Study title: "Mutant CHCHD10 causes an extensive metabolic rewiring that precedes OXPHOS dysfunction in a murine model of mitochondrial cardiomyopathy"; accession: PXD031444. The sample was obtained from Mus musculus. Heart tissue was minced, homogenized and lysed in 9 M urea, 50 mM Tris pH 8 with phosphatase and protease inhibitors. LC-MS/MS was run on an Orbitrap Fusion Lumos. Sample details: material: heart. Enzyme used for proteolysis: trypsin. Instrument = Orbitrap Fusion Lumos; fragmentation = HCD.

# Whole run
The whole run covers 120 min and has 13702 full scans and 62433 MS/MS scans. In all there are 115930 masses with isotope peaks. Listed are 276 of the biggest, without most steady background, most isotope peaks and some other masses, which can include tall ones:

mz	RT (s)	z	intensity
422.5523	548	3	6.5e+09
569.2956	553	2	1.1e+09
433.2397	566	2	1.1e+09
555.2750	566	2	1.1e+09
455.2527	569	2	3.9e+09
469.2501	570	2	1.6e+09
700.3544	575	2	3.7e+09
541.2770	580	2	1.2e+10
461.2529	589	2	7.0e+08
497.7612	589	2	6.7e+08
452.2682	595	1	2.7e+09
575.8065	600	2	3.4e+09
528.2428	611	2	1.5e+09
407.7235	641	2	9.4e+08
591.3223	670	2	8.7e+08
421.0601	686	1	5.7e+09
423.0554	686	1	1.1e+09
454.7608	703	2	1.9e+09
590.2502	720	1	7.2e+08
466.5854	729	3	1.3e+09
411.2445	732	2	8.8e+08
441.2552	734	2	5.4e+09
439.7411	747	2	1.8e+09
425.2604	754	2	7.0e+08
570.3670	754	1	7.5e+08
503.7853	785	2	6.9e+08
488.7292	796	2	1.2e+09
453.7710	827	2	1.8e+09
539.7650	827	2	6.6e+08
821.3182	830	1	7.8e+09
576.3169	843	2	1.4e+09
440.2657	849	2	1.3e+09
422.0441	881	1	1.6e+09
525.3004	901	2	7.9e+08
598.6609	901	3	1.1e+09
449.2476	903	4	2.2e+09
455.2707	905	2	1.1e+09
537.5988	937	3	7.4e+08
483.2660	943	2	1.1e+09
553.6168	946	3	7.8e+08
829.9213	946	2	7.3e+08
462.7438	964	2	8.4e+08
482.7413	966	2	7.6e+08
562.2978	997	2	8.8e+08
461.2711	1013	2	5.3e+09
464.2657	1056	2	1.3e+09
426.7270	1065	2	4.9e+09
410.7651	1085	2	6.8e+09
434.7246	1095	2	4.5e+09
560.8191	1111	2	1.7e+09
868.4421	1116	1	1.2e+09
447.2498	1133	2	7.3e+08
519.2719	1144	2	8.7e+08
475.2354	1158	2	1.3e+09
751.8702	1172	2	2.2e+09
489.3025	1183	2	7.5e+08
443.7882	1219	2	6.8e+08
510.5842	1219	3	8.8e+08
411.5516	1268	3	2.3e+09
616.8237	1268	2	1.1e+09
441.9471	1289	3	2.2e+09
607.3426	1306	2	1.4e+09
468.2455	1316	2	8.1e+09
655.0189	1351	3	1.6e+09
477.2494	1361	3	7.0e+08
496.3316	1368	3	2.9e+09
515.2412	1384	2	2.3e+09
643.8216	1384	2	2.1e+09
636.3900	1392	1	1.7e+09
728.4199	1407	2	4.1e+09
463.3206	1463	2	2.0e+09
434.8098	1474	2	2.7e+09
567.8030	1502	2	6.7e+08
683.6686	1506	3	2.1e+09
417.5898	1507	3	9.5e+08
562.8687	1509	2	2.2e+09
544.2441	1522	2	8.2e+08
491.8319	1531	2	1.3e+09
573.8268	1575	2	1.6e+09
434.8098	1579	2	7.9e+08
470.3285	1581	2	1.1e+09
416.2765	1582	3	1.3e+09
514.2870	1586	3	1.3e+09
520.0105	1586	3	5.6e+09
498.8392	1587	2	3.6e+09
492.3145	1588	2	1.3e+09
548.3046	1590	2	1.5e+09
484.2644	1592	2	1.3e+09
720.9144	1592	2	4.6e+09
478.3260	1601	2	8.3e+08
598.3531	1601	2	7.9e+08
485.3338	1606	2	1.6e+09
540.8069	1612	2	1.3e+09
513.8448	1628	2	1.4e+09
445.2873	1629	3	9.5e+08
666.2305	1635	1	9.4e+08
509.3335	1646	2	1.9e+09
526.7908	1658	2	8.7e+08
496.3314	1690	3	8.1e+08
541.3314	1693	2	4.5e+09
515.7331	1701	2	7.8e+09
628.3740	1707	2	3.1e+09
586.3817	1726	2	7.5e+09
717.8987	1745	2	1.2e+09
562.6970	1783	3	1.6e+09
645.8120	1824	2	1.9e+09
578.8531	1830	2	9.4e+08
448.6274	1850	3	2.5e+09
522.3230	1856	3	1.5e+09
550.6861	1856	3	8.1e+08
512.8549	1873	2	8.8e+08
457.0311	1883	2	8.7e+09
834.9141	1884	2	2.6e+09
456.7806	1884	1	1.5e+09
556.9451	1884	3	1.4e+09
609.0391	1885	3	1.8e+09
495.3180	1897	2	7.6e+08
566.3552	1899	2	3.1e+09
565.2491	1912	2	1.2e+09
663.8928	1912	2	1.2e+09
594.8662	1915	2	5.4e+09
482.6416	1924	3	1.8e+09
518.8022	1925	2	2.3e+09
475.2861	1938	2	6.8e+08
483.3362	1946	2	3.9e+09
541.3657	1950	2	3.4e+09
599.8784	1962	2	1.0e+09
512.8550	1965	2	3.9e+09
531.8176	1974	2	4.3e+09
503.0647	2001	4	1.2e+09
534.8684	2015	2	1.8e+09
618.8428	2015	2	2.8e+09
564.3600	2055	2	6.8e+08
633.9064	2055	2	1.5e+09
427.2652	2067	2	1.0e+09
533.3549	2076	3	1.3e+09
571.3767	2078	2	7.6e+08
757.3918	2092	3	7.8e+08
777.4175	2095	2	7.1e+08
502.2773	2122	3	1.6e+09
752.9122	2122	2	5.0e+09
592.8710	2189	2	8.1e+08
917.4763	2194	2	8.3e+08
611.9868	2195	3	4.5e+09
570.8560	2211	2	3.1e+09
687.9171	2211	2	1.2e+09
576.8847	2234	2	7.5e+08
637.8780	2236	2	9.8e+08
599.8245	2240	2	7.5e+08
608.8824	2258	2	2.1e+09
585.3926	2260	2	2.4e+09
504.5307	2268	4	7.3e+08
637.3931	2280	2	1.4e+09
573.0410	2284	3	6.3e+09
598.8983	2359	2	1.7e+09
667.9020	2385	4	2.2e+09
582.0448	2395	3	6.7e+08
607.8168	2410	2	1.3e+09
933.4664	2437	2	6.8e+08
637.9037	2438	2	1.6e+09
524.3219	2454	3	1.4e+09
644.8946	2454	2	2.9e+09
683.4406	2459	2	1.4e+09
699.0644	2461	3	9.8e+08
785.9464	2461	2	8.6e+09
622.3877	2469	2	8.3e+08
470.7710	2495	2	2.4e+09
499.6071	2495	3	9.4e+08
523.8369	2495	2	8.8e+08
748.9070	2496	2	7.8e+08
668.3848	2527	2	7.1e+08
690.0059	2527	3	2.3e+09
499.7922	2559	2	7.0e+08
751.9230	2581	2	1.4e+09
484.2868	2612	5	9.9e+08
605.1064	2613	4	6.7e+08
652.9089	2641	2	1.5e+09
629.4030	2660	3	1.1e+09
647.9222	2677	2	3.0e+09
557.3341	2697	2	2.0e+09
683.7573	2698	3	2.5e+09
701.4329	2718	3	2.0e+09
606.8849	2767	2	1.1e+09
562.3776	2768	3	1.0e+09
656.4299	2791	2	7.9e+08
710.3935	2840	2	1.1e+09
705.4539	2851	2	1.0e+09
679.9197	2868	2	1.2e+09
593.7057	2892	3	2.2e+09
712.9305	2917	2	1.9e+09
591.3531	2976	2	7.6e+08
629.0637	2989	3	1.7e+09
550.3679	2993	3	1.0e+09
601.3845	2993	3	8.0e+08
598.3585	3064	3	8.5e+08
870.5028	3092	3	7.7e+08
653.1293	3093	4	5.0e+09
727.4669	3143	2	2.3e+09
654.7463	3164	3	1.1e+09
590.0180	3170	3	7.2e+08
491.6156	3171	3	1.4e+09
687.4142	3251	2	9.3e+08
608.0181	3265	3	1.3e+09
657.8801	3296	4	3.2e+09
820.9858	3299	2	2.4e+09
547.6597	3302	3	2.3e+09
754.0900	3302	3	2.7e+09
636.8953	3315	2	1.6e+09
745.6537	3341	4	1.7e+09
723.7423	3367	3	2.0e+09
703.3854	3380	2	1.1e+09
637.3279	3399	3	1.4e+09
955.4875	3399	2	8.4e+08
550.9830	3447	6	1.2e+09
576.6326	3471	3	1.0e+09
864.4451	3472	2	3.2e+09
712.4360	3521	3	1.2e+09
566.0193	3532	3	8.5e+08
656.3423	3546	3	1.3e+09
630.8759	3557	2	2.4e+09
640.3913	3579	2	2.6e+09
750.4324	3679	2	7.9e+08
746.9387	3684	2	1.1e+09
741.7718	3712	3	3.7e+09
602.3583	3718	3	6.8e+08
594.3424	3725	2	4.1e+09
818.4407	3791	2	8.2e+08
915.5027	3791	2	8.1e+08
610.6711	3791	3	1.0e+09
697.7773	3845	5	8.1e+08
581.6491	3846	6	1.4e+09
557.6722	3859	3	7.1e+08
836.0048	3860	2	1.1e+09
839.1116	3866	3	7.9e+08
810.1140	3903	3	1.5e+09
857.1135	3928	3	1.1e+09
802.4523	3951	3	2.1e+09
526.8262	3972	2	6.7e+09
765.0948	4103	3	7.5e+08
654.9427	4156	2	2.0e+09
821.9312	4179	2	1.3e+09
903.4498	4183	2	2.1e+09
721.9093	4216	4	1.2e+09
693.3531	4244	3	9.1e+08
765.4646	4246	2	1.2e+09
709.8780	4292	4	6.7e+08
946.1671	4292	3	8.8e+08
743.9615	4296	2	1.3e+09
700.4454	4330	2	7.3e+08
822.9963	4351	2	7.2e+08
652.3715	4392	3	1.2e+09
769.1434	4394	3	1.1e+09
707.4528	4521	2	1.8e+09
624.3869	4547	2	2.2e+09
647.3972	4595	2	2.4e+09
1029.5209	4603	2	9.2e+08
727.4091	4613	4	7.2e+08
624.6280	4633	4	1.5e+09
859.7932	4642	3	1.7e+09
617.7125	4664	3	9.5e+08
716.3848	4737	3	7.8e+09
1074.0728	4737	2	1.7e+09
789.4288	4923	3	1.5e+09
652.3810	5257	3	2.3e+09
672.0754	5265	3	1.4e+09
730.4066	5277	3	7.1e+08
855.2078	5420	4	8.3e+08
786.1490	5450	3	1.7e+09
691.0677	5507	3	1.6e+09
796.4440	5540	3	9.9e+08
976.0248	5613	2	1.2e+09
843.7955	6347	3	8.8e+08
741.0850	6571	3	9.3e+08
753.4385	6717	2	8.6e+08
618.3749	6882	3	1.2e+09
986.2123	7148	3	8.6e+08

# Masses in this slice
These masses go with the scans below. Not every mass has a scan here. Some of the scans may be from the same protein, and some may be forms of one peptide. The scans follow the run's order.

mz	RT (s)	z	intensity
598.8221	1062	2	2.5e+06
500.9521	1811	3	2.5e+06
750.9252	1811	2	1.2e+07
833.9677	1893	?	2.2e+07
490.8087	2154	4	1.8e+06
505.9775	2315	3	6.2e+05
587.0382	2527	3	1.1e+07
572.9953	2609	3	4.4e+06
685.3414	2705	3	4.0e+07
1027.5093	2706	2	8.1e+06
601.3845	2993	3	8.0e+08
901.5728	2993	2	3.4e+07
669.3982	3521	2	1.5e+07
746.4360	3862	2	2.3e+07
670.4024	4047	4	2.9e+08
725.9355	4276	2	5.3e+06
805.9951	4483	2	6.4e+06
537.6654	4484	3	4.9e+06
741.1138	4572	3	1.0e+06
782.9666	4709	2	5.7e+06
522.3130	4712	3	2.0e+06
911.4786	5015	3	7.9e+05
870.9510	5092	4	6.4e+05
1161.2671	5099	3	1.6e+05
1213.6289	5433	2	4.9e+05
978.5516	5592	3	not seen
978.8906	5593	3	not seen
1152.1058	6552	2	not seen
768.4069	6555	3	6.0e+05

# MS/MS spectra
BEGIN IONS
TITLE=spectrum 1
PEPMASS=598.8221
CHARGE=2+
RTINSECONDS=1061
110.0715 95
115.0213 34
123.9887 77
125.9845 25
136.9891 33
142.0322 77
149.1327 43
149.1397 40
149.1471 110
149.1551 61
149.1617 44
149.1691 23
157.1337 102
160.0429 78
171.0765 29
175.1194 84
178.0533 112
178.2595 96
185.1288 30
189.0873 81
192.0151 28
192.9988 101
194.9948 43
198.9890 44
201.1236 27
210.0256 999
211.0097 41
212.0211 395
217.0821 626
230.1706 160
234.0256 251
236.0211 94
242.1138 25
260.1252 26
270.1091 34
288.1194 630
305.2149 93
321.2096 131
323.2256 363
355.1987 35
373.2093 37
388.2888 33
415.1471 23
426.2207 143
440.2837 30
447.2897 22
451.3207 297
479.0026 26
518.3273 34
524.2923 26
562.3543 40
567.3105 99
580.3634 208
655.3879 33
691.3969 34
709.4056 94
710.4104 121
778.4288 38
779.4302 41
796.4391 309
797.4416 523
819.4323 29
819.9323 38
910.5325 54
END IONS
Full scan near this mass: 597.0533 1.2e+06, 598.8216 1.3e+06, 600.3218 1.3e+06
What each peak is: 189.0873 -> a2, 217.0821 -> b2, 260.1252 -> a3, 270.1091 -> b3-H2O, 288.1194 -> b3, 305.2149 -> cleaved tag, 451.3207 -> y1, 562.3543 -> y2-H2O, 580.3634 -> y2, 691.3969 -> y3-H2O, 709.4056 -> y3, 778.4288 -> y4-H2O, 796.4391 -> y4
Top candidate: TDAISEEK(tmtpro), high, 99%
Protein: small monomeric GTPase (Sar1a, Q99JZ4)

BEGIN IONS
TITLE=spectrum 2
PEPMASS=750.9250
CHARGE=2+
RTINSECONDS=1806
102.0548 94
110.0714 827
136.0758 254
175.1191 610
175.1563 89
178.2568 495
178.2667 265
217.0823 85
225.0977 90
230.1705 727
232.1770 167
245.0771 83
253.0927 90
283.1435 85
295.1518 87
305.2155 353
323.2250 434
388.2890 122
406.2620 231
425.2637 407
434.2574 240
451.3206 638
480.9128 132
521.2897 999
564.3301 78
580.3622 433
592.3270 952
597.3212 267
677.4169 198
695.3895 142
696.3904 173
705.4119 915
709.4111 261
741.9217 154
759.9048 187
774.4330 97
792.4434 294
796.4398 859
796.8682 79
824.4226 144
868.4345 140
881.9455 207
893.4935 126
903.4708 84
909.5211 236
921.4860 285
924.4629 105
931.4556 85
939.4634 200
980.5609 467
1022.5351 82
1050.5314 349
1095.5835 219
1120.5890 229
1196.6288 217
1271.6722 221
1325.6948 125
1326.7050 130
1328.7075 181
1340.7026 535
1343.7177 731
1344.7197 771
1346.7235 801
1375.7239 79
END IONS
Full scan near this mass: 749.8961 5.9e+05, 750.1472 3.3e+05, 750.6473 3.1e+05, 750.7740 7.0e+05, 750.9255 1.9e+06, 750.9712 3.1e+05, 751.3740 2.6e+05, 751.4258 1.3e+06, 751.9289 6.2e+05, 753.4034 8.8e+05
Relative to scan 1, the neutral mass is about 304.21 Da heavier. Recurring here: that scan's y1, y2, y3 and y4. Shifted by that mass: scan 1's b2 to 521.2897, b3 to 592.3270.
What each peak is: 102.0548 -> imm E, 305.2155 -> cleaved tag, 406.2620 -> b1, 451.3206 -> y1, 521.2897 -> b2, 564.3301 -> a3, 580.3622 -> y2, 592.3270 -> b3, 677.4169 -> a4, 705.4119 -> b4, 709.4111 -> y3, 741.9217 -> prec-H2O^2, 774.4330 -> b5-H2O, 792.4434 -> b5, 796.4398 -> y4, 893.4935 -> a6, 903.4708 -> b6-H2O, 909.5211 -> y5, 921.4860 -> b6, 980.5609 -> y6, 1022.5351 -> a7, 1050.5314 -> b7, 1095.5835 -> y7
Top candidate: (tmtpro)-TDAISEEK(tmtpro), high, 99%
Protein: small monomeric GTPase (Sar1a, Q99JZ4)

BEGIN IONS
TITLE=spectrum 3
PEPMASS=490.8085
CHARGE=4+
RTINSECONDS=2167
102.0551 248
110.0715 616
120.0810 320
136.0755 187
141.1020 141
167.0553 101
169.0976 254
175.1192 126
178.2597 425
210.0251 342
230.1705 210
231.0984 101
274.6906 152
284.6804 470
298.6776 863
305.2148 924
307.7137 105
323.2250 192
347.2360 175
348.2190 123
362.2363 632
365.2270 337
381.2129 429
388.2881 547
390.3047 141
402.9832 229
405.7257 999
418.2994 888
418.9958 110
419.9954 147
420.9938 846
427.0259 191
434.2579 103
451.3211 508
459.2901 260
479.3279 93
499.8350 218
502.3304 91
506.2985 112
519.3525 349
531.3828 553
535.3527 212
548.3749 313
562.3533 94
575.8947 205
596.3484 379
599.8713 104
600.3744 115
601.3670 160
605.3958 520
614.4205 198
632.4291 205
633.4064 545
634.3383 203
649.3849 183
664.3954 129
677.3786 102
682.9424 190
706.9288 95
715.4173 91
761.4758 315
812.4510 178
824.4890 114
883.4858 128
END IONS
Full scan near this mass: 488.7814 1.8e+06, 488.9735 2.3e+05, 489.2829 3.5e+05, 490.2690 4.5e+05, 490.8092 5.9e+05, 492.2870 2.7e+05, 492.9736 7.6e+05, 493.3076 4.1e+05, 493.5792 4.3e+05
What each peak is: 110.0715 -> imm H, 274.6906 -> y2^2, 298.6776 -> b3^2, 305.2148 -> cleaved tag, 362.2363 -> b1, 405.7257 -> b5^2, 451.3211 -> y1, 459.2901 -> b2, 519.3525 -> y4^2, 548.3749 -> y2, 575.8947 -> y5^2, 596.3484 -> b3, 605.3958 -> y3, 633.4064 -> y6^2, 682.9424 -> y7^2, 706.9288 -> b8^2
Top candidate: (tmtpro)-GPHVDLK(tmtpro)GPK(tmtpro), high, 99%
Protein: AHNAK nucleoprotein 2 (Ahnak2, A0A7N9VR94)

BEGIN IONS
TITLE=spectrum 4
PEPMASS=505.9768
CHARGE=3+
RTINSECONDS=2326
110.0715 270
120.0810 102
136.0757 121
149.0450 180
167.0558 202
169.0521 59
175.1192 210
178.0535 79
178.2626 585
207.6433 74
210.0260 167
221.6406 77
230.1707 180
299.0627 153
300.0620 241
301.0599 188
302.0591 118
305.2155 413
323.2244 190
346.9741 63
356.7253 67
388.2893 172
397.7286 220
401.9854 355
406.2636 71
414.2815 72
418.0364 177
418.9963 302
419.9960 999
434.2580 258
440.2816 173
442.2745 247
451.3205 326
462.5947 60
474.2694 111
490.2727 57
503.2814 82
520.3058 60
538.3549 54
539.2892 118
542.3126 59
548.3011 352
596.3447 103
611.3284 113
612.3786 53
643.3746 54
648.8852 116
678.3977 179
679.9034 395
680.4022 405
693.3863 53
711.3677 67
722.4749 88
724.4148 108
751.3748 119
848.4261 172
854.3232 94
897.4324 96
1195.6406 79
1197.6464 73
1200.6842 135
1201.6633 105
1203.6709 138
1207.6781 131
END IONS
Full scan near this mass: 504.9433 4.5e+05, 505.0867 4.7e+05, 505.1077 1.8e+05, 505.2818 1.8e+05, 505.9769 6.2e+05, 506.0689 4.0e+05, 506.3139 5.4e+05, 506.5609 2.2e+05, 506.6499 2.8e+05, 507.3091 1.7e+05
What each peak is: nothing assigned
Top candidate: not identified

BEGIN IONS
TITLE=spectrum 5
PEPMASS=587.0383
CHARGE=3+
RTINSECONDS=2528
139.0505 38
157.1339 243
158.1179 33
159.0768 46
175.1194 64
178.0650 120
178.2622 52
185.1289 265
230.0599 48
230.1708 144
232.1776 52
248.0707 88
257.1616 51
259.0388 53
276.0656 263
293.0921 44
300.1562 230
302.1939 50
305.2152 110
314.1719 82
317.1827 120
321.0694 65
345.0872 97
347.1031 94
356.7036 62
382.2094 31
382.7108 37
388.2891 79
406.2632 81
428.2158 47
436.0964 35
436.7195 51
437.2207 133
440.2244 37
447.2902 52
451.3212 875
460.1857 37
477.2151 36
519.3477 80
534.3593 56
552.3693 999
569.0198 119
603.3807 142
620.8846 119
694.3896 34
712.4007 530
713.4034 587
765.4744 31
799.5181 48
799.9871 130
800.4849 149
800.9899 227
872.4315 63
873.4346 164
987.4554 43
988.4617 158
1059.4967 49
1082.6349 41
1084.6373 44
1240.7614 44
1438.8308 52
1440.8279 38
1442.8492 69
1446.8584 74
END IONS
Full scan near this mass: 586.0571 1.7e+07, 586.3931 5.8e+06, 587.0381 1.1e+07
What each peak is: 305.2152 -> cleaved tag, 406.2632 -> b1, 451.3212 -> y1, 519.3477 -> b2, 620.8846 -> y5^2, 1240.7614 -> y5
Top candidate: (tmtpro)-TIPEK(tmtpro)MK(tmtpro), medium, 75%; or other, very low, 25%
Protein: Glutathione S-transferase Mu 1 (Gstm1, P10649), if the peptide is right

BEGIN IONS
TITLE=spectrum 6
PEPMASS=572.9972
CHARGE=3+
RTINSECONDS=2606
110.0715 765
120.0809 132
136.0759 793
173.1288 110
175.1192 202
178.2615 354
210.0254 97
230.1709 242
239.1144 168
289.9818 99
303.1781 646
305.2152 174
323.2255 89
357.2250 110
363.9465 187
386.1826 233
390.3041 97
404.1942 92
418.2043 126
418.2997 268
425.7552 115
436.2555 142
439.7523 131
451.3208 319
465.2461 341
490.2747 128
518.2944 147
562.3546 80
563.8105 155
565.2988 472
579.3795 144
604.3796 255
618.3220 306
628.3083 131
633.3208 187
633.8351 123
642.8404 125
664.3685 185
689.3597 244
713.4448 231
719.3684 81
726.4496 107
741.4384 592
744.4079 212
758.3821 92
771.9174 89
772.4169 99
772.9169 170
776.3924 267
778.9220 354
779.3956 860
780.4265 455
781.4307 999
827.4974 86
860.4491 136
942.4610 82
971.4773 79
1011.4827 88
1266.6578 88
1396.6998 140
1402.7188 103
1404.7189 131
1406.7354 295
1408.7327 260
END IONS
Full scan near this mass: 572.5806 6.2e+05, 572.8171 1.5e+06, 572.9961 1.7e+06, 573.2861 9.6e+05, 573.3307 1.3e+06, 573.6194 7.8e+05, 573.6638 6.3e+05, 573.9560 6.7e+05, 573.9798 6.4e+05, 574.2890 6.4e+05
What each peak is: 120.0809 -> imm F, 305.2152 -> cleaved tag, 451.3208 -> y1, 562.3546 -> y2-NH3, 579.3795 -> y2, 633.8351 -> b7^2, 726.4496 -> y3, 744.4079 -> b3-NH3, 827.4974 -> y4, 1266.6578 -> b7
Top candidate: (tmtpro)-RWNETFQK(tmtpro), fairly high, 90%
Protein: Epimerase family protein SDR39U1 (Sdr39u1, Q5M8N4)

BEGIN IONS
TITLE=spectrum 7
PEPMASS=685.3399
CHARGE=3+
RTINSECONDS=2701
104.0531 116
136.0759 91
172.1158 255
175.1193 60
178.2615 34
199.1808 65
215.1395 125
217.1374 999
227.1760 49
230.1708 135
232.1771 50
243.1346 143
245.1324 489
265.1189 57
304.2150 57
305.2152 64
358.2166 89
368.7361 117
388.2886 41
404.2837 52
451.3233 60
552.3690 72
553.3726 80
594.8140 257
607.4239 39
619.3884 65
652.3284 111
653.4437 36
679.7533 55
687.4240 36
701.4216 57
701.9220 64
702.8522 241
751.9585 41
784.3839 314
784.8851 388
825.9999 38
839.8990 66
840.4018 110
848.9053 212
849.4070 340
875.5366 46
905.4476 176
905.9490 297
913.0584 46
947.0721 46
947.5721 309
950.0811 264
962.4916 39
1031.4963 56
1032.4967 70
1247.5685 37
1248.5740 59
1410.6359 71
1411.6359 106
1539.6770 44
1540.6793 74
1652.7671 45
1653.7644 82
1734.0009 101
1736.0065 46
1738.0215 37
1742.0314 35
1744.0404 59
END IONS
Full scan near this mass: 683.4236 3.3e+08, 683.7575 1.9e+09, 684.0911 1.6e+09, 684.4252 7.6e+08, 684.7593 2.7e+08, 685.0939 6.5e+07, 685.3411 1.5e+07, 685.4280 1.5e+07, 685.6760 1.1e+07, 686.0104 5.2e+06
What each peak is: 104.0531 -> imm M, 136.0759 -> imm Y, 175.1193 -> y1, 199.1808 -> internal LL-CO, 215.1395 -> internal LE-CO, 217.1374 -> a2, 227.1760 -> internal LL, 243.1346 -> internal LE, 245.1324 -> b2, 265.1189 -> internal YT, 304.2150 -> y2^2, 305.2152 -> cleaved tag, 358.2166 -> b3, 368.7361 -> y3^2, 594.8140 -> y7^2, 607.4239 -> y2, 652.3284 -> y8^2, 702.8522 -> y9^2, 784.3839 -> y10^2, 784.8851 -> y10^2+i, 839.8990 -> y11-H2O^2, 840.4018 -> y11-H2O^2+i, 848.9053 -> y11^2, 849.4070 -> y11^2+i, 905.4476 -> y12^2, 905.9490 -> y12^2+i
Top candidate: MLLEYTDSSYDEK(tmtpro)R, high, 99%
Protein: Glutathione S-transferase Mu 1 (Gstm1, P10649)

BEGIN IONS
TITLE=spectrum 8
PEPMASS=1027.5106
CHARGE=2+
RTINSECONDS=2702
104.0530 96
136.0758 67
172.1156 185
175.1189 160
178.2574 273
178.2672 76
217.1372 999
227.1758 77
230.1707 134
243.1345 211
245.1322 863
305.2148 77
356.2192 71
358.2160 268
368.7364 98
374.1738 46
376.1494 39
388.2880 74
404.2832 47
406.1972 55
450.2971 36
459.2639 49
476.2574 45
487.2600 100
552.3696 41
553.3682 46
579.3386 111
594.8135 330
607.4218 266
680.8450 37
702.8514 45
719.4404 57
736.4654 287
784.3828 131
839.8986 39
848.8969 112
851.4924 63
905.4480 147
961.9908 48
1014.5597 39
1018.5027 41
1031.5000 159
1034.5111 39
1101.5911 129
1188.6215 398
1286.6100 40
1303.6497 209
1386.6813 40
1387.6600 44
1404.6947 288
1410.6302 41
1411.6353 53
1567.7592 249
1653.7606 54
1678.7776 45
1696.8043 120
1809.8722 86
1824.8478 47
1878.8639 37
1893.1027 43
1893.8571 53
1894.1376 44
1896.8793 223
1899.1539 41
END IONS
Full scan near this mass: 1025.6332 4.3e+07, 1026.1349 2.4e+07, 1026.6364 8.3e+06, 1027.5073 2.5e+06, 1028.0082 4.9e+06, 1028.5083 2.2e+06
The same neutral mass as scan 7, in a different charge state and at about the same time. Recurring here: scan 7's b3, y1, y2, y7^2, y9^2, y10^2, y11^2 and y12^2.
What each peak is: 104.0530 -> imm M, 136.0758 -> imm Y, 175.1189 -> y1, 217.1372 -> a2, 227.1758 -> internal LL, 243.1345 -> internal LE, 245.1322 -> b2, 305.2148 -> cleaved tag, 356.2192 -> internal LLE, 358.2160 -> b3, 406.1972 -> internal LEY, 459.2639 -> a4, 487.2600 -> b4, 594.8135 -> y7^2, 607.4218 -> y2, 702.8514 -> y9^2, 719.4404 -> y3-NH3, 736.4654 -> y3, 784.3828 -> y10^2, 839.8986 -> y11-H2O^2, 848.8969 -> y11^2, 851.4924 -> y4, 905.4480 -> y12^2, 961.9908 -> y13^2, 1014.5597 -> y5, 1018.5027 -> prec-H2O^2, 1101.5911 -> y6, 1188.6215 -> y7, 1286.6100 -> y8-NH3, 1303.6497 -> y8, 1386.6813 -> y9-H2O, 1387.6600 -> y9-NH3, 1404.6947 -> y9, 1567.7592 -> y10, 1678.7776 -> y11-H2O, 1696.8043 -> y11, 1809.8722 -> y12
Top candidate: MLLEYTDSSYDEK(tmtpro)R, high, 99%
Protein: Glutathione S-transferase Mu 1 (Gstm1, P10649)

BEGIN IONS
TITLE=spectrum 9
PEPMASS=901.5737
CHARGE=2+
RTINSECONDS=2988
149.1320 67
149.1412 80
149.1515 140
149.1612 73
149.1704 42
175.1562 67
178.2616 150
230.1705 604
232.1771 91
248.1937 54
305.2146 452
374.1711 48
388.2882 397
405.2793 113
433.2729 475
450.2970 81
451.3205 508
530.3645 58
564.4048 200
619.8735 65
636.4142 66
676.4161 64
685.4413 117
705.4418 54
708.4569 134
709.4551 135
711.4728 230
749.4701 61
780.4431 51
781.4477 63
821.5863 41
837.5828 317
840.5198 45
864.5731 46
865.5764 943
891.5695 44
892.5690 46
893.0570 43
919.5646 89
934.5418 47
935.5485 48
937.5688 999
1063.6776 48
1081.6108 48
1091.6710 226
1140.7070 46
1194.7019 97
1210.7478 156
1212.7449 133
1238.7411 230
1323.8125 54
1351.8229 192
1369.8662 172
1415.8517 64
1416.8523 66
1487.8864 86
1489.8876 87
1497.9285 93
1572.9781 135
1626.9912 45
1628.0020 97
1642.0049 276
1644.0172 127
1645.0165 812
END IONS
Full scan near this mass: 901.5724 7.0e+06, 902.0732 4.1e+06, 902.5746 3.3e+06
What each peak is: 305.2146 -> cleaved tag, 374.1711 -> internal PEF, 405.2793 -> a1, 433.2729 -> b1, 451.3205 -> y1, 530.3645 -> internal K(tmtpro)P, 564.4048 -> y2, 619.8735 -> b5^2, 676.4161 -> b6^2, 685.4413 -> y6^2, 711.4728 -> y3, 837.5828 -> a2, 840.5198 -> y4, 865.5764 -> b2, 892.5690 -> prec-H2O^2, 893.0570 -> prec-NH3^2, 919.5646 -> y5-H2O, 937.5688 -> y5, 1063.6776 -> a4, 1091.6710 -> b4, 1210.7478 -> a5, 1238.7411 -> b5, 1351.8229 -> b6, 1369.8662 -> y6
Top candidate: (tmtpro)-QK(tmtpro)PEFLK(tmtpro), high, 99%
Protein: Glutathione S-transferase Mu 1 (Gstm1, P10649) (or a close relative)

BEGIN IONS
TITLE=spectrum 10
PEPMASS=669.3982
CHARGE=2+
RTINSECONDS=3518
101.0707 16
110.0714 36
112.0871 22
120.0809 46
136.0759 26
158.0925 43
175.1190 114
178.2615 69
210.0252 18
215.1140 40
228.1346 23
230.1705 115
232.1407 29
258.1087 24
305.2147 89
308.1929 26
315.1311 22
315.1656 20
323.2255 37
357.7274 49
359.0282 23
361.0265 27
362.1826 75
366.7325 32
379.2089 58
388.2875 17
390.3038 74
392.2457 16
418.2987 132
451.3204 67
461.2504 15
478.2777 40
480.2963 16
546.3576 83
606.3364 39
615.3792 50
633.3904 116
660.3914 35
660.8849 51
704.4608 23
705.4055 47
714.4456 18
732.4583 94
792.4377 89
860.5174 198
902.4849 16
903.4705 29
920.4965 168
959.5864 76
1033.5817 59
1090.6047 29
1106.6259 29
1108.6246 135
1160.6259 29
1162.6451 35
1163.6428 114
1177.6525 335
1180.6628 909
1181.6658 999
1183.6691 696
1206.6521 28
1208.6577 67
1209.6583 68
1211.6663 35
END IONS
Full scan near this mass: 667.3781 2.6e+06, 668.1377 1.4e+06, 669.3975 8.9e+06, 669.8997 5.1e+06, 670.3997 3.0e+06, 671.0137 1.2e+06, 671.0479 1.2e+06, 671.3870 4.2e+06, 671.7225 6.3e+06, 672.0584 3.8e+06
What each peak is: 101.0707 -> imm Q, 112.0871 -> imm R-NH3, 120.0809 -> imm F, 158.0925 -> y1-NH3, 175.1190 -> y1, 215.1140 -> y2-NH3, 232.1407 -> y2, 305.2147 -> cleaved tag, 315.1656 -> internal QSV, 362.1826 -> y3-NH3, 379.2089 -> y3, 390.3038 -> a1, 418.2987 -> b1, 461.2504 -> y4-NH3, 478.2777 -> y4, 546.3576 -> b2, 606.3364 -> y5, 615.3792 -> b3-H2O, 633.3904 -> b3, 660.3914 -> prec-H2O^2, 660.8849 -> prec-NH3^2, 704.4608 -> a4, 705.4055 -> y6, 714.4456 -> b4-H2O, 732.4583 -> b4, 792.4377 -> y7, 860.5174 -> b5, 902.4849 -> y8-H2O, 903.4705 -> y8-NH3, 920.4965 -> y8, 959.5864 -> b6
Top candidate: (tmtpro)-LQSVQVFGR, high, 99%
Protein: Small ribosomal subunit protein uS9 (Rps16, P14131)

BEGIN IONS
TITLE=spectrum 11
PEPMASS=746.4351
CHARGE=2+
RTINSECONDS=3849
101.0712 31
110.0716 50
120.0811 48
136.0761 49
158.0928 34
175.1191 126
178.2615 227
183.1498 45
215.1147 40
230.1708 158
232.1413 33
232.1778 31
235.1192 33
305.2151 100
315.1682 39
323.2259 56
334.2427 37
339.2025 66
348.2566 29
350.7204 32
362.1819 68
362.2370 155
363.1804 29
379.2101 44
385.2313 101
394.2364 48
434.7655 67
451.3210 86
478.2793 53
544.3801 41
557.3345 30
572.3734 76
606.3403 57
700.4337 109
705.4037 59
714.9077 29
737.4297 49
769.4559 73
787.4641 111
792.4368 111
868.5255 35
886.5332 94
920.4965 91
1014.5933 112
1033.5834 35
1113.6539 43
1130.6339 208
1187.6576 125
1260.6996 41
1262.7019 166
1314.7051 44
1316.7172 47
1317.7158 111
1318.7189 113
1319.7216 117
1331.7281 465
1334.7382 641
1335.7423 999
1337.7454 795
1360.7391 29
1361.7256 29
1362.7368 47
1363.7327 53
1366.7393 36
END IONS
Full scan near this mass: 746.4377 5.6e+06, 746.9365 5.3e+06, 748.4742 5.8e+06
Against scan 10, the neutral mass is about 154.07 Da heavier. The peaks in common include that scan's y1, y2, y3, y4, y5, y6, y7 and y8. Shifted by that mass: scan 10's b1 to 572.3734 (b3 here), b2 to 700.4337 (b4 here), b3 to 787.4641 (b5 here), b4 to 886.5332 (b6 here), b5 to 1014.5933 (b7 here).
What each peak is: 101.0712 -> imm Q, 120.0811 -> imm F, 158.0928 -> y1-NH3, 175.1191 -> y1, 215.1147 -> y2-NH3, 232.1413 -> y2, 305.2151 -> cleaved tag, 315.1682 -> internal QSV, 334.2427 -> a1, 339.2025 -> internal PLQ, 362.1819 -> y3-NH3, 362.2370 -> b1, 379.2101 -> y3, 478.2793 -> y4, 544.3801 -> a3, 572.3734 -> b3, 606.3403 -> y5, 700.4337 -> b4, 705.4037 -> y6, 737.4297 -> prec-H2O^2, 769.4559 -> b5-H2O, 787.4641 -> b5, 792.4368 -> y7, 868.5255 -> b6-H2O, 886.5332 -> b6, 920.4965 -> y8, 1014.5933 -> b7, 1033.5834 -> y9, 1113.6539 -> b8, 1130.6339 -> y10
Top candidate: (tmtpro)-GPLQSVQVFGR, high, 99%
Protein: Small ribosomal subunit protein uS9 (Rps16, P14131)

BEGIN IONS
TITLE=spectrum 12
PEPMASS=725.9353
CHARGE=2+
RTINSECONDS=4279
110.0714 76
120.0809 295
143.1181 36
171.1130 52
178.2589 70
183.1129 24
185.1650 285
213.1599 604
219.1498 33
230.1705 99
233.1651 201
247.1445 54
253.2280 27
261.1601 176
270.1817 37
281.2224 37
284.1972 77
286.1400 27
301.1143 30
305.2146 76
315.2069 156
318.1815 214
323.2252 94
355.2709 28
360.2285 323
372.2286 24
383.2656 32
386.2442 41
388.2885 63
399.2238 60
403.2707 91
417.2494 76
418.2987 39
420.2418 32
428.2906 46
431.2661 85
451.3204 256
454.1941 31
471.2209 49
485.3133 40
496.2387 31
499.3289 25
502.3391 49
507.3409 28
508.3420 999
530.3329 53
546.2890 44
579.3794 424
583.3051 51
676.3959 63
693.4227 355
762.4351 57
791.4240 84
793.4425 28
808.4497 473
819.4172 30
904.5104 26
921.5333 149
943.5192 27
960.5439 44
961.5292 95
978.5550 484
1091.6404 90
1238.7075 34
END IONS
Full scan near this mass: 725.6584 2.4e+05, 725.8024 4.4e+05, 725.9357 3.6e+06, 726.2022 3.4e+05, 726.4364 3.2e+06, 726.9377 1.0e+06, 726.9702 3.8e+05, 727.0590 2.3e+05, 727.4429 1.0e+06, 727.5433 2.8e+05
What each peak is: 120.0809 -> imm F, 143.1181 -> internal LG-CO, 171.1130 -> internal LG, 185.1650 -> a2, 213.1599 -> b2, 219.1498 -> internal VF-CO, 233.1651 -> internal FL-CO, 247.1445 -> internal VF, 261.1601 -> internal FL, 284.1972 -> internal LGL, 286.1400 -> internal GLD, 301.1143 -> internal DNA, 305.2146 -> cleaved tag, 318.1815 -> internal FLG, 360.2285 -> b3, 399.2238 -> internal LGLD, 417.2494 -> internal VFLG, 431.2661 -> internal FLGL, 451.3204 -> y1, 502.3391 -> a5, 508.3420 -> y2, 530.3329 -> b5, 579.3794 -> y3, 676.3959 -> y4-NH3, 693.4227 -> y4, 791.4240 -> y5-NH3, 808.4497 -> y5, 904.5104 -> y6-NH3, 921.5333 -> y6, 943.5192 -> b9, 960.5439 -> y7-H2O, 961.5292 -> y7-NH3, 978.5550 -> y7, 1091.6404 -> y8, 1238.7075 -> y9
Top candidate: LVFLGLDNAGK(tmtpro), high, 99%
Protein: small monomeric GTPase (Sar1a, Q99JZ4) (or a close relative)

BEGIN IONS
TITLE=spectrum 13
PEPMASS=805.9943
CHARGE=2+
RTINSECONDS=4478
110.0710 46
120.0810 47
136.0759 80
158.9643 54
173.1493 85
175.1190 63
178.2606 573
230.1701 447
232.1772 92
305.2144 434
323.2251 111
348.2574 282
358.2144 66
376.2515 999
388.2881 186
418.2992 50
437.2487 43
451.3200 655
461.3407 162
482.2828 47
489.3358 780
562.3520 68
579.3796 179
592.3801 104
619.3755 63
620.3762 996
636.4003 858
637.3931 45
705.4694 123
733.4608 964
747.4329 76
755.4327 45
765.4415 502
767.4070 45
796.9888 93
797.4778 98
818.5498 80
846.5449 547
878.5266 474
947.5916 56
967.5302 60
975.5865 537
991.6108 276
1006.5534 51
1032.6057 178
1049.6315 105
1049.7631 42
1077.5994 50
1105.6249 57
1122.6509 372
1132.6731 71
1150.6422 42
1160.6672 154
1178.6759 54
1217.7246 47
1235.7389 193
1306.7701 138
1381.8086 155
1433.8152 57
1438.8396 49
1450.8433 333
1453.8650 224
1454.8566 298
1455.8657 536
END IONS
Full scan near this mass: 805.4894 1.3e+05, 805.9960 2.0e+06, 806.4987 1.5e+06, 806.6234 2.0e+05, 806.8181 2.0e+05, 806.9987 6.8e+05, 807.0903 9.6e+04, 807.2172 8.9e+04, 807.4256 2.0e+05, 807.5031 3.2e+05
What each peak is: 305.2144 -> cleaved tag, 348.2574 -> a1, 358.2144 -> internal IML, 376.2515 -> b1, 451.3200 -> y1, 461.3407 -> a2, 489.3358 -> b2, 562.3520 -> y2-NH3, 579.3796 -> y2, 592.3801 -> a3, 619.3755 -> y3-NH3, 620.3762 -> b3, 636.4003 -> y3, 705.4694 -> a4, 733.4608 -> b4, 747.4329 -> y4-H2O, 765.4415 -> y4, 796.9888 -> prec-H2O^2, 797.4778 -> prec-NH3^2, 818.5498 -> a5, 846.5449 -> b5, 878.5266 -> y5, 947.5916 -> a6, 975.5865 -> b6, 991.6108 -> y6, 1032.6057 -> b7, 1105.6249 -> y7-NH3, 1122.6509 -> y7, 1132.6731 -> a8, 1160.6672 -> b8, 1217.7246 -> y8-H2O, 1235.7389 -> y8
Top candidate: (tmtpro)-AIMLLEGQK(tmtpro), high, 99%
Protein: Epimerase family protein SDR39U1 (Sdr39u1, Q5M8N4)

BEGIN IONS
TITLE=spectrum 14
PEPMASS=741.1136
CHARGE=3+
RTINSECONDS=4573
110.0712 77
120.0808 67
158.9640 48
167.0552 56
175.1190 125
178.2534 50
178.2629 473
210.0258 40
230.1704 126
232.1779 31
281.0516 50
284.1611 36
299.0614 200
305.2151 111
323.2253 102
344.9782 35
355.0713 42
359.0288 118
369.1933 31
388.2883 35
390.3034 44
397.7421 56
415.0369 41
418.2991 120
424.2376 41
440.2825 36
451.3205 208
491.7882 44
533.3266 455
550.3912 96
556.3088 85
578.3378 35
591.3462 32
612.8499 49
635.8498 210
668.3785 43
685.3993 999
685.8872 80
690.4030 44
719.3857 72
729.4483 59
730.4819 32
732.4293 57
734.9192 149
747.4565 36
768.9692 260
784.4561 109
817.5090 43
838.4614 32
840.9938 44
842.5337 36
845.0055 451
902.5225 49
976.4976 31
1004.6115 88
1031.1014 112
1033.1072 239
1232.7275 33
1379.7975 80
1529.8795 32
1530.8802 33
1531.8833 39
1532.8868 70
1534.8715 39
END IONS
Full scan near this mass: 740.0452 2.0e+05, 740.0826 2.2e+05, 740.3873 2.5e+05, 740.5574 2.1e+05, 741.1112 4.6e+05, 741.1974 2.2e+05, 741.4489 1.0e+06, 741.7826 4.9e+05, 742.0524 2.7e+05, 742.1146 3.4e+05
What each peak is: 120.0808 -> imm F, 175.1190 -> y1, 284.1611 -> internal PVS, 305.2151 -> cleaved tag, 390.3034 -> a1, 418.2991 -> b1, 533.3266 -> b2, 668.3785 -> y6-NH3, 685.3993 -> y6, 690.4030 -> y9^2, 729.4483 -> b4, 768.9692 -> b8^2, 842.5337 -> b5, 845.0055 -> y12^2, 902.5225 -> y13^2, 1004.6115 -> internal PVLFK(tmtpro)D, 1232.7275 -> y8, 1379.7975 -> y9
Top candidate: (tmtpro)-LDPVLFK(tmtpro)DPVSVQR, high, 99%
Protein: Exostosin-like 1 (Extl1, Q9JKV7)

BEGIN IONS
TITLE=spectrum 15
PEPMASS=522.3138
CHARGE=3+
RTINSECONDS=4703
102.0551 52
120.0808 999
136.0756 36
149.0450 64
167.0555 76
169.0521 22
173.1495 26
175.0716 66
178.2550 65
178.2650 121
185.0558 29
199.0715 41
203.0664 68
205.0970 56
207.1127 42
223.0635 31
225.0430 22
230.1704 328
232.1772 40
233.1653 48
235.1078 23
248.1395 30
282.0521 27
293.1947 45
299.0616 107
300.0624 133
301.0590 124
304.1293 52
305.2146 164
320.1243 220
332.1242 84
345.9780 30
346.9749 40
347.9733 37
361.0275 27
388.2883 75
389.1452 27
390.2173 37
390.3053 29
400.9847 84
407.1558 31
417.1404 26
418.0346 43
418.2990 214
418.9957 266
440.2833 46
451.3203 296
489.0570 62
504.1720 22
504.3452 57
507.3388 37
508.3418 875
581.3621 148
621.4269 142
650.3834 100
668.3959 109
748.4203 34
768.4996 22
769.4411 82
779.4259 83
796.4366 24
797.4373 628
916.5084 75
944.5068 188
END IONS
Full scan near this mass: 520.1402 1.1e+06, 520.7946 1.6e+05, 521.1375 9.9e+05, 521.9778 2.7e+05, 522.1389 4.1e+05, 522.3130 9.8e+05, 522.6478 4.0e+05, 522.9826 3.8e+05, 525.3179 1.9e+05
What each peak is: 102.0551 -> imm E, 120.0808 -> imm F, 136.0756 -> imm Y, 305.2146 -> cleaved tag, 390.3053 -> a1, 418.2990 -> b1, 451.3203 -> y1, 508.3418 -> y2, 581.3621 -> b2, 621.4269 -> y3, 650.3834 -> b3-H2O, 668.3959 -> b3, 768.4996 -> y4, 769.4411 -> a4, 779.4259 -> b4-H2O, 797.4373 -> b4, 916.5084 -> a5, 944.5068 -> b5
Top candidate: (tmtpro)-LYSEFLGK(tmtpro), high, 99%
Protein: Glutathione S-transferase Mu 1 (Gstm1, P10649) (or a close relative)

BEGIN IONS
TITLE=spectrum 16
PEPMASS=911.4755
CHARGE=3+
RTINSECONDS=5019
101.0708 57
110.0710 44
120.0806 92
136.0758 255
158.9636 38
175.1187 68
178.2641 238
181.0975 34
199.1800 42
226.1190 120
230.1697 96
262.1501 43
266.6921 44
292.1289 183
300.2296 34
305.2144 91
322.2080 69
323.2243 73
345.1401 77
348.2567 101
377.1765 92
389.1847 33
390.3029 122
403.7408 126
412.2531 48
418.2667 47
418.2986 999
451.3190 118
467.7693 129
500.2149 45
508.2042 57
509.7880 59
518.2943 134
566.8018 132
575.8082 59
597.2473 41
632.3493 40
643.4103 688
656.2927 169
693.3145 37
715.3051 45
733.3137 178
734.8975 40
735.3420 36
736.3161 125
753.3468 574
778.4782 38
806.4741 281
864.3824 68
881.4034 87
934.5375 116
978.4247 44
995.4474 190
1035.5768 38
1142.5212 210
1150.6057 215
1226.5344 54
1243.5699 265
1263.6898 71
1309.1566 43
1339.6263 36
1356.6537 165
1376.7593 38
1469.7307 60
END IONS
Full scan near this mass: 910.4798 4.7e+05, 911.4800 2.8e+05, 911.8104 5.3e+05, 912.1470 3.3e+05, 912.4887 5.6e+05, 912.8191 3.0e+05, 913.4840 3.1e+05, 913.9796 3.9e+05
What each peak is: 101.0708 -> imm Q, 110.0710 -> imm H, 120.0806 -> imm F, 136.0758 -> imm Y, 175.1187 -> y1, 226.1190 -> internal PQ, 262.1501 -> y2, 292.1289 -> internal QY, 305.2144 -> cleaved tag, 345.1401 -> internal QTD, 377.1765 -> y6^2, 389.1847 -> internal PQY, 390.3029 -> a1, 418.2986 -> b1, 508.2042 -> internal YQTD, 643.4103 -> b3, 656.2927 -> y5, 733.3137 -> internal PQYQTD, 735.3420 -> y6-H2O, 736.3161 -> y6-NH3, 753.3468 -> y6, 778.4782 -> a4, 806.4741 -> b4, 864.3824 -> y7-NH3, 881.4034 -> y7, 934.5375 -> b5, 978.4247 -> y8-NH3, 995.4474 -> y8, 1035.5768 -> b6, 1142.5212 -> y9, 1150.6057 -> b7, 1226.5344 -> y10-NH3, 1243.5699 -> y10, 1263.6898 -> b8, 1339.6263 -> y11-NH3, 1356.6537 -> y11, 1469.7307 -> y12
Top candidate: (tmtpro)-LPQYQTDLLLTFNQPPC(cam)HSR, high, 99%
Protein: Ran guanine nucleotide release factor (Rangrf, Q9JIB0)

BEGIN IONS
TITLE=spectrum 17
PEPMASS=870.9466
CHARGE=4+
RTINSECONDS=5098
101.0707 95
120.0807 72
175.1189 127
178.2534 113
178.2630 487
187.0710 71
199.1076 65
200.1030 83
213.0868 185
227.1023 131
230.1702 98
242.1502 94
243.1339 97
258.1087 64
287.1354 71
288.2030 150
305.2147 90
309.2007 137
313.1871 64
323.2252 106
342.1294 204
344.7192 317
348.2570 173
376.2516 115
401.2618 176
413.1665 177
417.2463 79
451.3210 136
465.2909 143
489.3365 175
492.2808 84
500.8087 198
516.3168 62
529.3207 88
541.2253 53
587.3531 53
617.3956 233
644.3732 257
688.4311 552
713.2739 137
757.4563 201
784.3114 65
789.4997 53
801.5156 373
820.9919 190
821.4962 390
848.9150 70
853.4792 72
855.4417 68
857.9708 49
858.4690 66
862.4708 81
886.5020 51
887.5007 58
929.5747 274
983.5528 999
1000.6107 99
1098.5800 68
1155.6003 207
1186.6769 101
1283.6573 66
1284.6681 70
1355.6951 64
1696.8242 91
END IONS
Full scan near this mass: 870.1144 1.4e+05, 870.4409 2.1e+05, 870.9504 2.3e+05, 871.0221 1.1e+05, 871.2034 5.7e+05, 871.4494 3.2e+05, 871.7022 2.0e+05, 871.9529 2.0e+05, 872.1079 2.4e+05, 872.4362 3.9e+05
What each peak is: 101.0707 -> imm Q, 175.1189 -> y1, 187.0710 -> internal GE, 199.1076 -> internal PE-CO, 200.1030 -> internal QA, 213.0868 -> internal PD, 227.1023 -> internal PE, 242.1502 -> internal LQ, 243.1339 -> internal EL, 258.1087 -> internal AGE, 287.1354 -> internal SQA, 288.2030 -> y2, 305.2147 -> cleaved tag, 313.1871 -> internal LQA, 342.1294 -> internal PDE, 348.2570 -> a1, 376.2516 -> b1, 413.1665 -> internal APDE, 417.2463 -> y3, 489.3365 -> b2, 492.2808 -> y9^2, 516.3168 -> y4, 541.2253 -> internal PDEAQ, 587.3531 -> y5, 617.3956 -> b3, 644.3732 -> y6, 688.4311 -> b4, 757.4563 -> y7, 801.5156 -> b5, 886.5020 -> y8, 887.5007 -> y8+i, 929.5747 -> b6, 983.5528 -> y9, 1000.6107 -> b7, 1098.5800 -> y10, 1155.6003 -> y11, 1186.6769 -> b9, 1283.6573 -> y12, 1284.6681 -> y12+i
Top candidate: (tmtpro)-ALQALQAGELESQAAPDEAQGDPELGAVELR, fairly high, 90%
Protein: Serine/threonine-protein kinase N1 (Pkn1, P70268)

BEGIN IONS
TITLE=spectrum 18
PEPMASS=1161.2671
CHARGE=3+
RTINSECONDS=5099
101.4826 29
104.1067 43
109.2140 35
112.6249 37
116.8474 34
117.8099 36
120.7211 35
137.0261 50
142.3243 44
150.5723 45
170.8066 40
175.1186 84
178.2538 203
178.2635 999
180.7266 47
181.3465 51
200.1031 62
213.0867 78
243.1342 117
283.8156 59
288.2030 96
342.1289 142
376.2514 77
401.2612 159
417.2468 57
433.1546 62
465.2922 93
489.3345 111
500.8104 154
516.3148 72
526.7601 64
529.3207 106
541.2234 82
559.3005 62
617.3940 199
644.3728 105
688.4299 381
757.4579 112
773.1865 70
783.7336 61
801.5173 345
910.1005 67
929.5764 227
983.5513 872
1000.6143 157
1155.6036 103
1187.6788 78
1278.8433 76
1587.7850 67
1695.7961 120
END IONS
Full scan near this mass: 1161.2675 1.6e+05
What each peak is: 175.1186 -> y1, 200.1031 -> internal QA, 213.0867 -> internal PD, 243.1342 -> internal EL, 288.2030 -> y2, 342.1289 -> internal PDE, 376.2514 -> b1, 417.2468 -> y3, 489.3345 -> b2, 516.3148 -> y4, 541.2234 -> internal PDEAQ, 617.3940 -> b3, 644.3728 -> y6, 688.4299 -> b4, 757.4579 -> y7, 801.5173 -> b5, 929.5764 -> b6, 983.5513 -> y9, 1000.6143 -> b7, 1155.6036 -> y11, 1695.7961 -> y16
Top candidate: (tmtpro)-ALQALQAGELESQAAPDEAQGDPELGAVELR at M+1, high, 98%
Protein: Serine/threonine-protein kinase N1 (Pkn1, P70268)

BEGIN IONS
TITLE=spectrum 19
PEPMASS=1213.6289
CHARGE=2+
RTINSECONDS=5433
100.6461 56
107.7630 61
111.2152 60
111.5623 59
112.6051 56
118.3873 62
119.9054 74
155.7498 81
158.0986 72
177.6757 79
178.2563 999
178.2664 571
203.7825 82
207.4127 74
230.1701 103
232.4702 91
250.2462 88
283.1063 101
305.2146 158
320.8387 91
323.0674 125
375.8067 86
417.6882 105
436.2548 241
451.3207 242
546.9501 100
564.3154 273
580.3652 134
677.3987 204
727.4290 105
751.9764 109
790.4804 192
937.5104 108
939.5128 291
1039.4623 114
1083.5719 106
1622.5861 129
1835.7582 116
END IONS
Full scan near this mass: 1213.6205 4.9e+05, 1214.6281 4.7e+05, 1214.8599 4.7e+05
What each peak is: 305.2146 -> cleaved tag, 436.2548 -> b1, 451.3207 -> y1, 564.3154 -> b2, 580.3652 -> y2, 677.3987 -> b3, 727.4290 -> y3, 790.4804 -> b4, 937.5104 -> b5, 939.5128 -> y5
Top candidate: (tmtpro)-MQLIM(ox)LC(cam)YNPDFEK(tmtpro), high, 99%
Protein: Glutathione S-transferase Mu 1 (Gstm1, P10649)

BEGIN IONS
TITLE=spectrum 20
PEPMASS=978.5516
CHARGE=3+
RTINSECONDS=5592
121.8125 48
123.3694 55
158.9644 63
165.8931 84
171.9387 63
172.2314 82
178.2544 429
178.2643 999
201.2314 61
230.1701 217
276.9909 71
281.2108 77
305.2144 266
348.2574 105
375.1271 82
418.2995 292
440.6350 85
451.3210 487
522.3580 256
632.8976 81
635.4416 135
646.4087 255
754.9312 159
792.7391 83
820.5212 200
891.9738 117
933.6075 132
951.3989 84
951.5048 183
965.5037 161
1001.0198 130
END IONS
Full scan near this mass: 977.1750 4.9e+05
What each peak is: 305.2144 -> cleaved tag, 418.2995 -> b1, 451.3210 -> y1, 522.3580 -> y2, 632.8976 -> b5^2, 635.4416 -> y3, 646.4087 -> b3, 754.9312 -> b7^2, 820.5212 -> y5, 891.9738 -> b9^2, 933.6075 -> y6, 965.5037 -> b10^2, 1001.0198 -> b11^2
Top candidate: (tmtpro)-IIDWK(tmtpro)EDC(cam)NFALGQLAK(tmtpro), high, 99%
Protein: DIS3-like exonuclease 2 (Dis3l2, Q8CI75)

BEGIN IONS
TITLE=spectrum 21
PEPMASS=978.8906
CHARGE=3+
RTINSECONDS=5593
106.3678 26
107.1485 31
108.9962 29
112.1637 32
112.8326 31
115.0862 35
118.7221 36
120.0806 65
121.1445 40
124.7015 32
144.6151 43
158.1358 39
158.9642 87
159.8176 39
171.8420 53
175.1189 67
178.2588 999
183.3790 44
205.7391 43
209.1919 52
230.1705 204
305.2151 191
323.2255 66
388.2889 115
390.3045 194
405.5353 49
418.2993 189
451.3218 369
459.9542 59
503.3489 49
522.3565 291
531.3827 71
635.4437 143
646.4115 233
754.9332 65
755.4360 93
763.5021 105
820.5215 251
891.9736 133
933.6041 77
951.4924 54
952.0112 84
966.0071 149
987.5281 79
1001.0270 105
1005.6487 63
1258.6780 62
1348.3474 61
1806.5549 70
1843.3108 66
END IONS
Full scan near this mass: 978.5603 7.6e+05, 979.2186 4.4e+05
What each peak is: 120.0806 -> imm F, 305.2151 -> cleaved tag, 390.3045 -> a1, 418.2993 -> b1, 451.3218 -> y1, 522.3565 -> y2, 531.3827 -> b2, 635.4437 -> y3, 646.4115 -> b3, 754.9332 -> b7^2, 755.4360 -> b7^2+i, 763.5021 -> y4, 820.5215 -> y5, 891.9736 -> b9^2, 933.6041 -> y6, 1001.0270 -> b11^2, 1258.6780 -> y16^2
Top candidate: (tmtpro)-IIDWK(tmtpro)EDC(cam)NFALGQLAK(tmtpro) at M+1, high, 99%
Protein: DIS3-like exonuclease 2 (Dis3l2, Q8CI75)

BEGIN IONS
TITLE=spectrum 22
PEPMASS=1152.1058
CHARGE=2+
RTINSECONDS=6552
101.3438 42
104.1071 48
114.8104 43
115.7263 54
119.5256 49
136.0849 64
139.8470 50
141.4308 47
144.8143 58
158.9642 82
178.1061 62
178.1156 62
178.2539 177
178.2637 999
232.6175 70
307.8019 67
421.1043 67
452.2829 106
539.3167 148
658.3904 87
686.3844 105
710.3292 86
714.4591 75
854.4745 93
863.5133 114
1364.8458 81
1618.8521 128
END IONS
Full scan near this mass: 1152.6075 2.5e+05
What each peak is: 452.2829 -> b1, 539.3167 -> b2, 658.3904 -> a3, 686.3844 -> b3, 854.4745 -> b5, 863.5133 -> y7
Top candidate: (tmtpro)-FSFPAPSSEADVFFPVVR, fairly high, 90%
Protein: AHNAK nucleoprotein 2 (Ahnak2, A0A7N9VR94)

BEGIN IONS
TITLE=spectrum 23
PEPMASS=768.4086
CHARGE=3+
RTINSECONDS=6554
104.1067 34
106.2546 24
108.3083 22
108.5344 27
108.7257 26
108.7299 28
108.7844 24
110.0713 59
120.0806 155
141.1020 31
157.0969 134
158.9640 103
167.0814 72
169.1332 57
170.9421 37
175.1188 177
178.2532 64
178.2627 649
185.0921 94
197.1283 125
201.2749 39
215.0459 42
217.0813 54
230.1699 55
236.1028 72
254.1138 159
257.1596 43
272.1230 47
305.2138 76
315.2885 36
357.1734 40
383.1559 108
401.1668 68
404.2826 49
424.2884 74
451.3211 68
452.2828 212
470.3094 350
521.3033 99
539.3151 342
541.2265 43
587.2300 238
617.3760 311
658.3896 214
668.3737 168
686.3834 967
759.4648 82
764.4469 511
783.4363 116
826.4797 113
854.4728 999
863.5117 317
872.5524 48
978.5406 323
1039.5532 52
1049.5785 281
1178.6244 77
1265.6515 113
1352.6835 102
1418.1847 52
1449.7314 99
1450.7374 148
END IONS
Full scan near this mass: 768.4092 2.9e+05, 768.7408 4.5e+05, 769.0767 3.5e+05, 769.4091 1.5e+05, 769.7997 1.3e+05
The same neutral mass as scan 22, at another charge and at about the same time. Recurring here: scan 22's b1, b2, b3, b5 and y7.
What each peak is: 120.0806 -> imm F, 157.0969 -> internal PS-CO, 167.0814 -> internal PS-H2O, 169.1332 -> internal PV-CO, 175.1188 -> y1, 185.0921 -> internal PS, 197.1283 -> internal PV, 217.0813 -> internal SE, 254.1138 -> internal PSS-H2O, 257.1596 -> y2-NH3, 272.1230 -> internal PSS, 305.2138 -> cleaved tag, 401.1668 -> internal PSSE, 424.2884 -> a1, 452.2828 -> b1, 470.3094 -> y4, 521.3033 -> b2-H2O, 539.3151 -> b2, 587.2300 -> internal PSSEAD, 617.3760 -> y5, 658.3896 -> a3, 668.3737 -> b3-H2O, 686.3834 -> b3, 764.4469 -> y6, 783.4363 -> b4, 826.4797 -> a5, 854.4728 -> b5, 863.5117 -> y7, 978.5406 -> y8, 1049.5785 -> y9, 1178.6244 -> y10, 1265.6515 -> y11, 1352.6835 -> y12, 1449.7314 -> y13, 1450.7374 -> y13+i
Top candidate: (tmtpro)-FSFPAPSSEADVFFPVVR, high, 99%
Protein: AHNAK nucleoprotein 2 (Ahnak2, A0A7N9VR94)

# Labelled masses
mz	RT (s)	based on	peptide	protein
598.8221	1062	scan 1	TDAISEEK(tmtpro)	Sar1a
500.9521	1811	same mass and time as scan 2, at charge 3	(tmtpro)-TDAISEEK(tmtpro)	Sar1a
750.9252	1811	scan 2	(tmtpro)-TDAISEEK(tmtpro)	Sar1a
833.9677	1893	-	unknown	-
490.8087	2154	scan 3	(tmtpro)-GPHVDLK(tmtpro)GPK(tmtpro)	Ahnak2
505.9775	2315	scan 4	unknown	-
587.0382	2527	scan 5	(tmtpro)-TIPEK(tmtpro)MK(tmtpro) (uncertain)	Gstm1, if the peptide is right
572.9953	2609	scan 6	(tmtpro)-RWNETFQK(tmtpro)	Sdr39u1
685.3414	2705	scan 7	MLLEYTDSSYDEK(tmtpro)R	Gstm1
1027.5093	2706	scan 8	MLLEYTDSSYDEK(tmtpro)R	Gstm1
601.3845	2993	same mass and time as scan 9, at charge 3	(tmtpro)-QK(tmtpro)PEFLK(tmtpro)	Gstm1 (or a close relative)
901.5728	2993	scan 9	(tmtpro)-QK(tmtpro)PEFLK(tmtpro)	Gstm1 (or a close relative)
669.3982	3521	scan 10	(tmtpro)-LQSVQVFGR	Rps16
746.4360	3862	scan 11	(tmtpro)-GPLQSVQVFGR	Rps16
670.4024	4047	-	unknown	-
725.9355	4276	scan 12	LVFLGLDNAGK(tmtpro)	Sar1a (or a close relative)
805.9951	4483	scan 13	(tmtpro)-AIMLLEGQK(tmtpro)	Sdr39u1
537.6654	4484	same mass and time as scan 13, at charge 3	(tmtpro)-AIMLLEGQK(tmtpro)	Sdr39u1
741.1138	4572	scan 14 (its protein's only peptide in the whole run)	(tmtpro)-LDPVLFK(tmtpro)DPVSVQR	Extl1 (rests on one peptide)
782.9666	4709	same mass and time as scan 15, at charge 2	(tmtpro)-LYSEFLGK(tmtpro)	Gstm1 (or a close relative)
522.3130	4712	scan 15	(tmtpro)-LYSEFLGK(tmtpro)	Gstm1 (or a close relative)
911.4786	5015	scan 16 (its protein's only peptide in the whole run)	(tmtpro)-LPQYQTDLLLTFNQPPC(cam)HSR	Rangrf (rests on one peptide)
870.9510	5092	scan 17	(tmtpro)-ALQALQAGELESQAAPDEAQGDPELGAVELR	Pkn1
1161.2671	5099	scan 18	(tmtpro)-ALQALQAGELESQAAPDEAQGDPELGAVELR at M+1	Pkn1
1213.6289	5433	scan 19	(tmtpro)-MQLIM(ox)LC(cam)YNPDFEK(tmtpro)	Gstm1
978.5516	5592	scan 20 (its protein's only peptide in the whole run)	(tmtpro)-IIDWK(tmtpro)EDC(cam)NFALGQLAK(tmtpro)	Dis3l2 (rests on one peptide)
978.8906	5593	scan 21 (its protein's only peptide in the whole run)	(tmtpro)-IIDWK(tmtpro)EDC(cam)NFALGQLAK(tmtpro) at M+1	Dis3l2 (rests on one peptide)
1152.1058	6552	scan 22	(tmtpro)-FSFPAPSSEADVFFPVVR	Ahnak2
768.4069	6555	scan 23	(tmtpro)-FSFPAPSSEADVFFPVVR	Ahnak2

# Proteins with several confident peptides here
- Scans 1, 2 and 12: 2 peptides of small monomeric GTPase (Sar1a, Q99JZ4). These scans cover residues 28-38 and 139-146 of its 198 residues. 1 of the peptides could also come from a close relative.
- Scans 3, 22 and 23: 2 peptides of AHNAK nucleoprotein 2 (Ahnak2, A0A7N9VR94). These scans cover residues 607-616 and 3125-3142 of its 3501 residues.
- Scans 6 and 13: 2 peptides of Epimerase family protein SDR39U1 (Sdr39u1, Q5M8N4). These scans cover residues 69-76 and 258-266 of its 293 residues.
- Scans 7, 8, 9, 15 and 19: 4 peptides of Glutathione S-transferase Mu 1 (Gstm1, P10649). These scans cover residues 19-32, 109-129 and 137-144 of its 218 residues. 2 of the peptides could also come from a close relative. Scan 5 may belong here too.
- Scans 10 and 11: 2 peptides of Small ribosomal subunit protein uS9 (Rps16, P14131). These scans cover residues 5-15 of its 146 residues.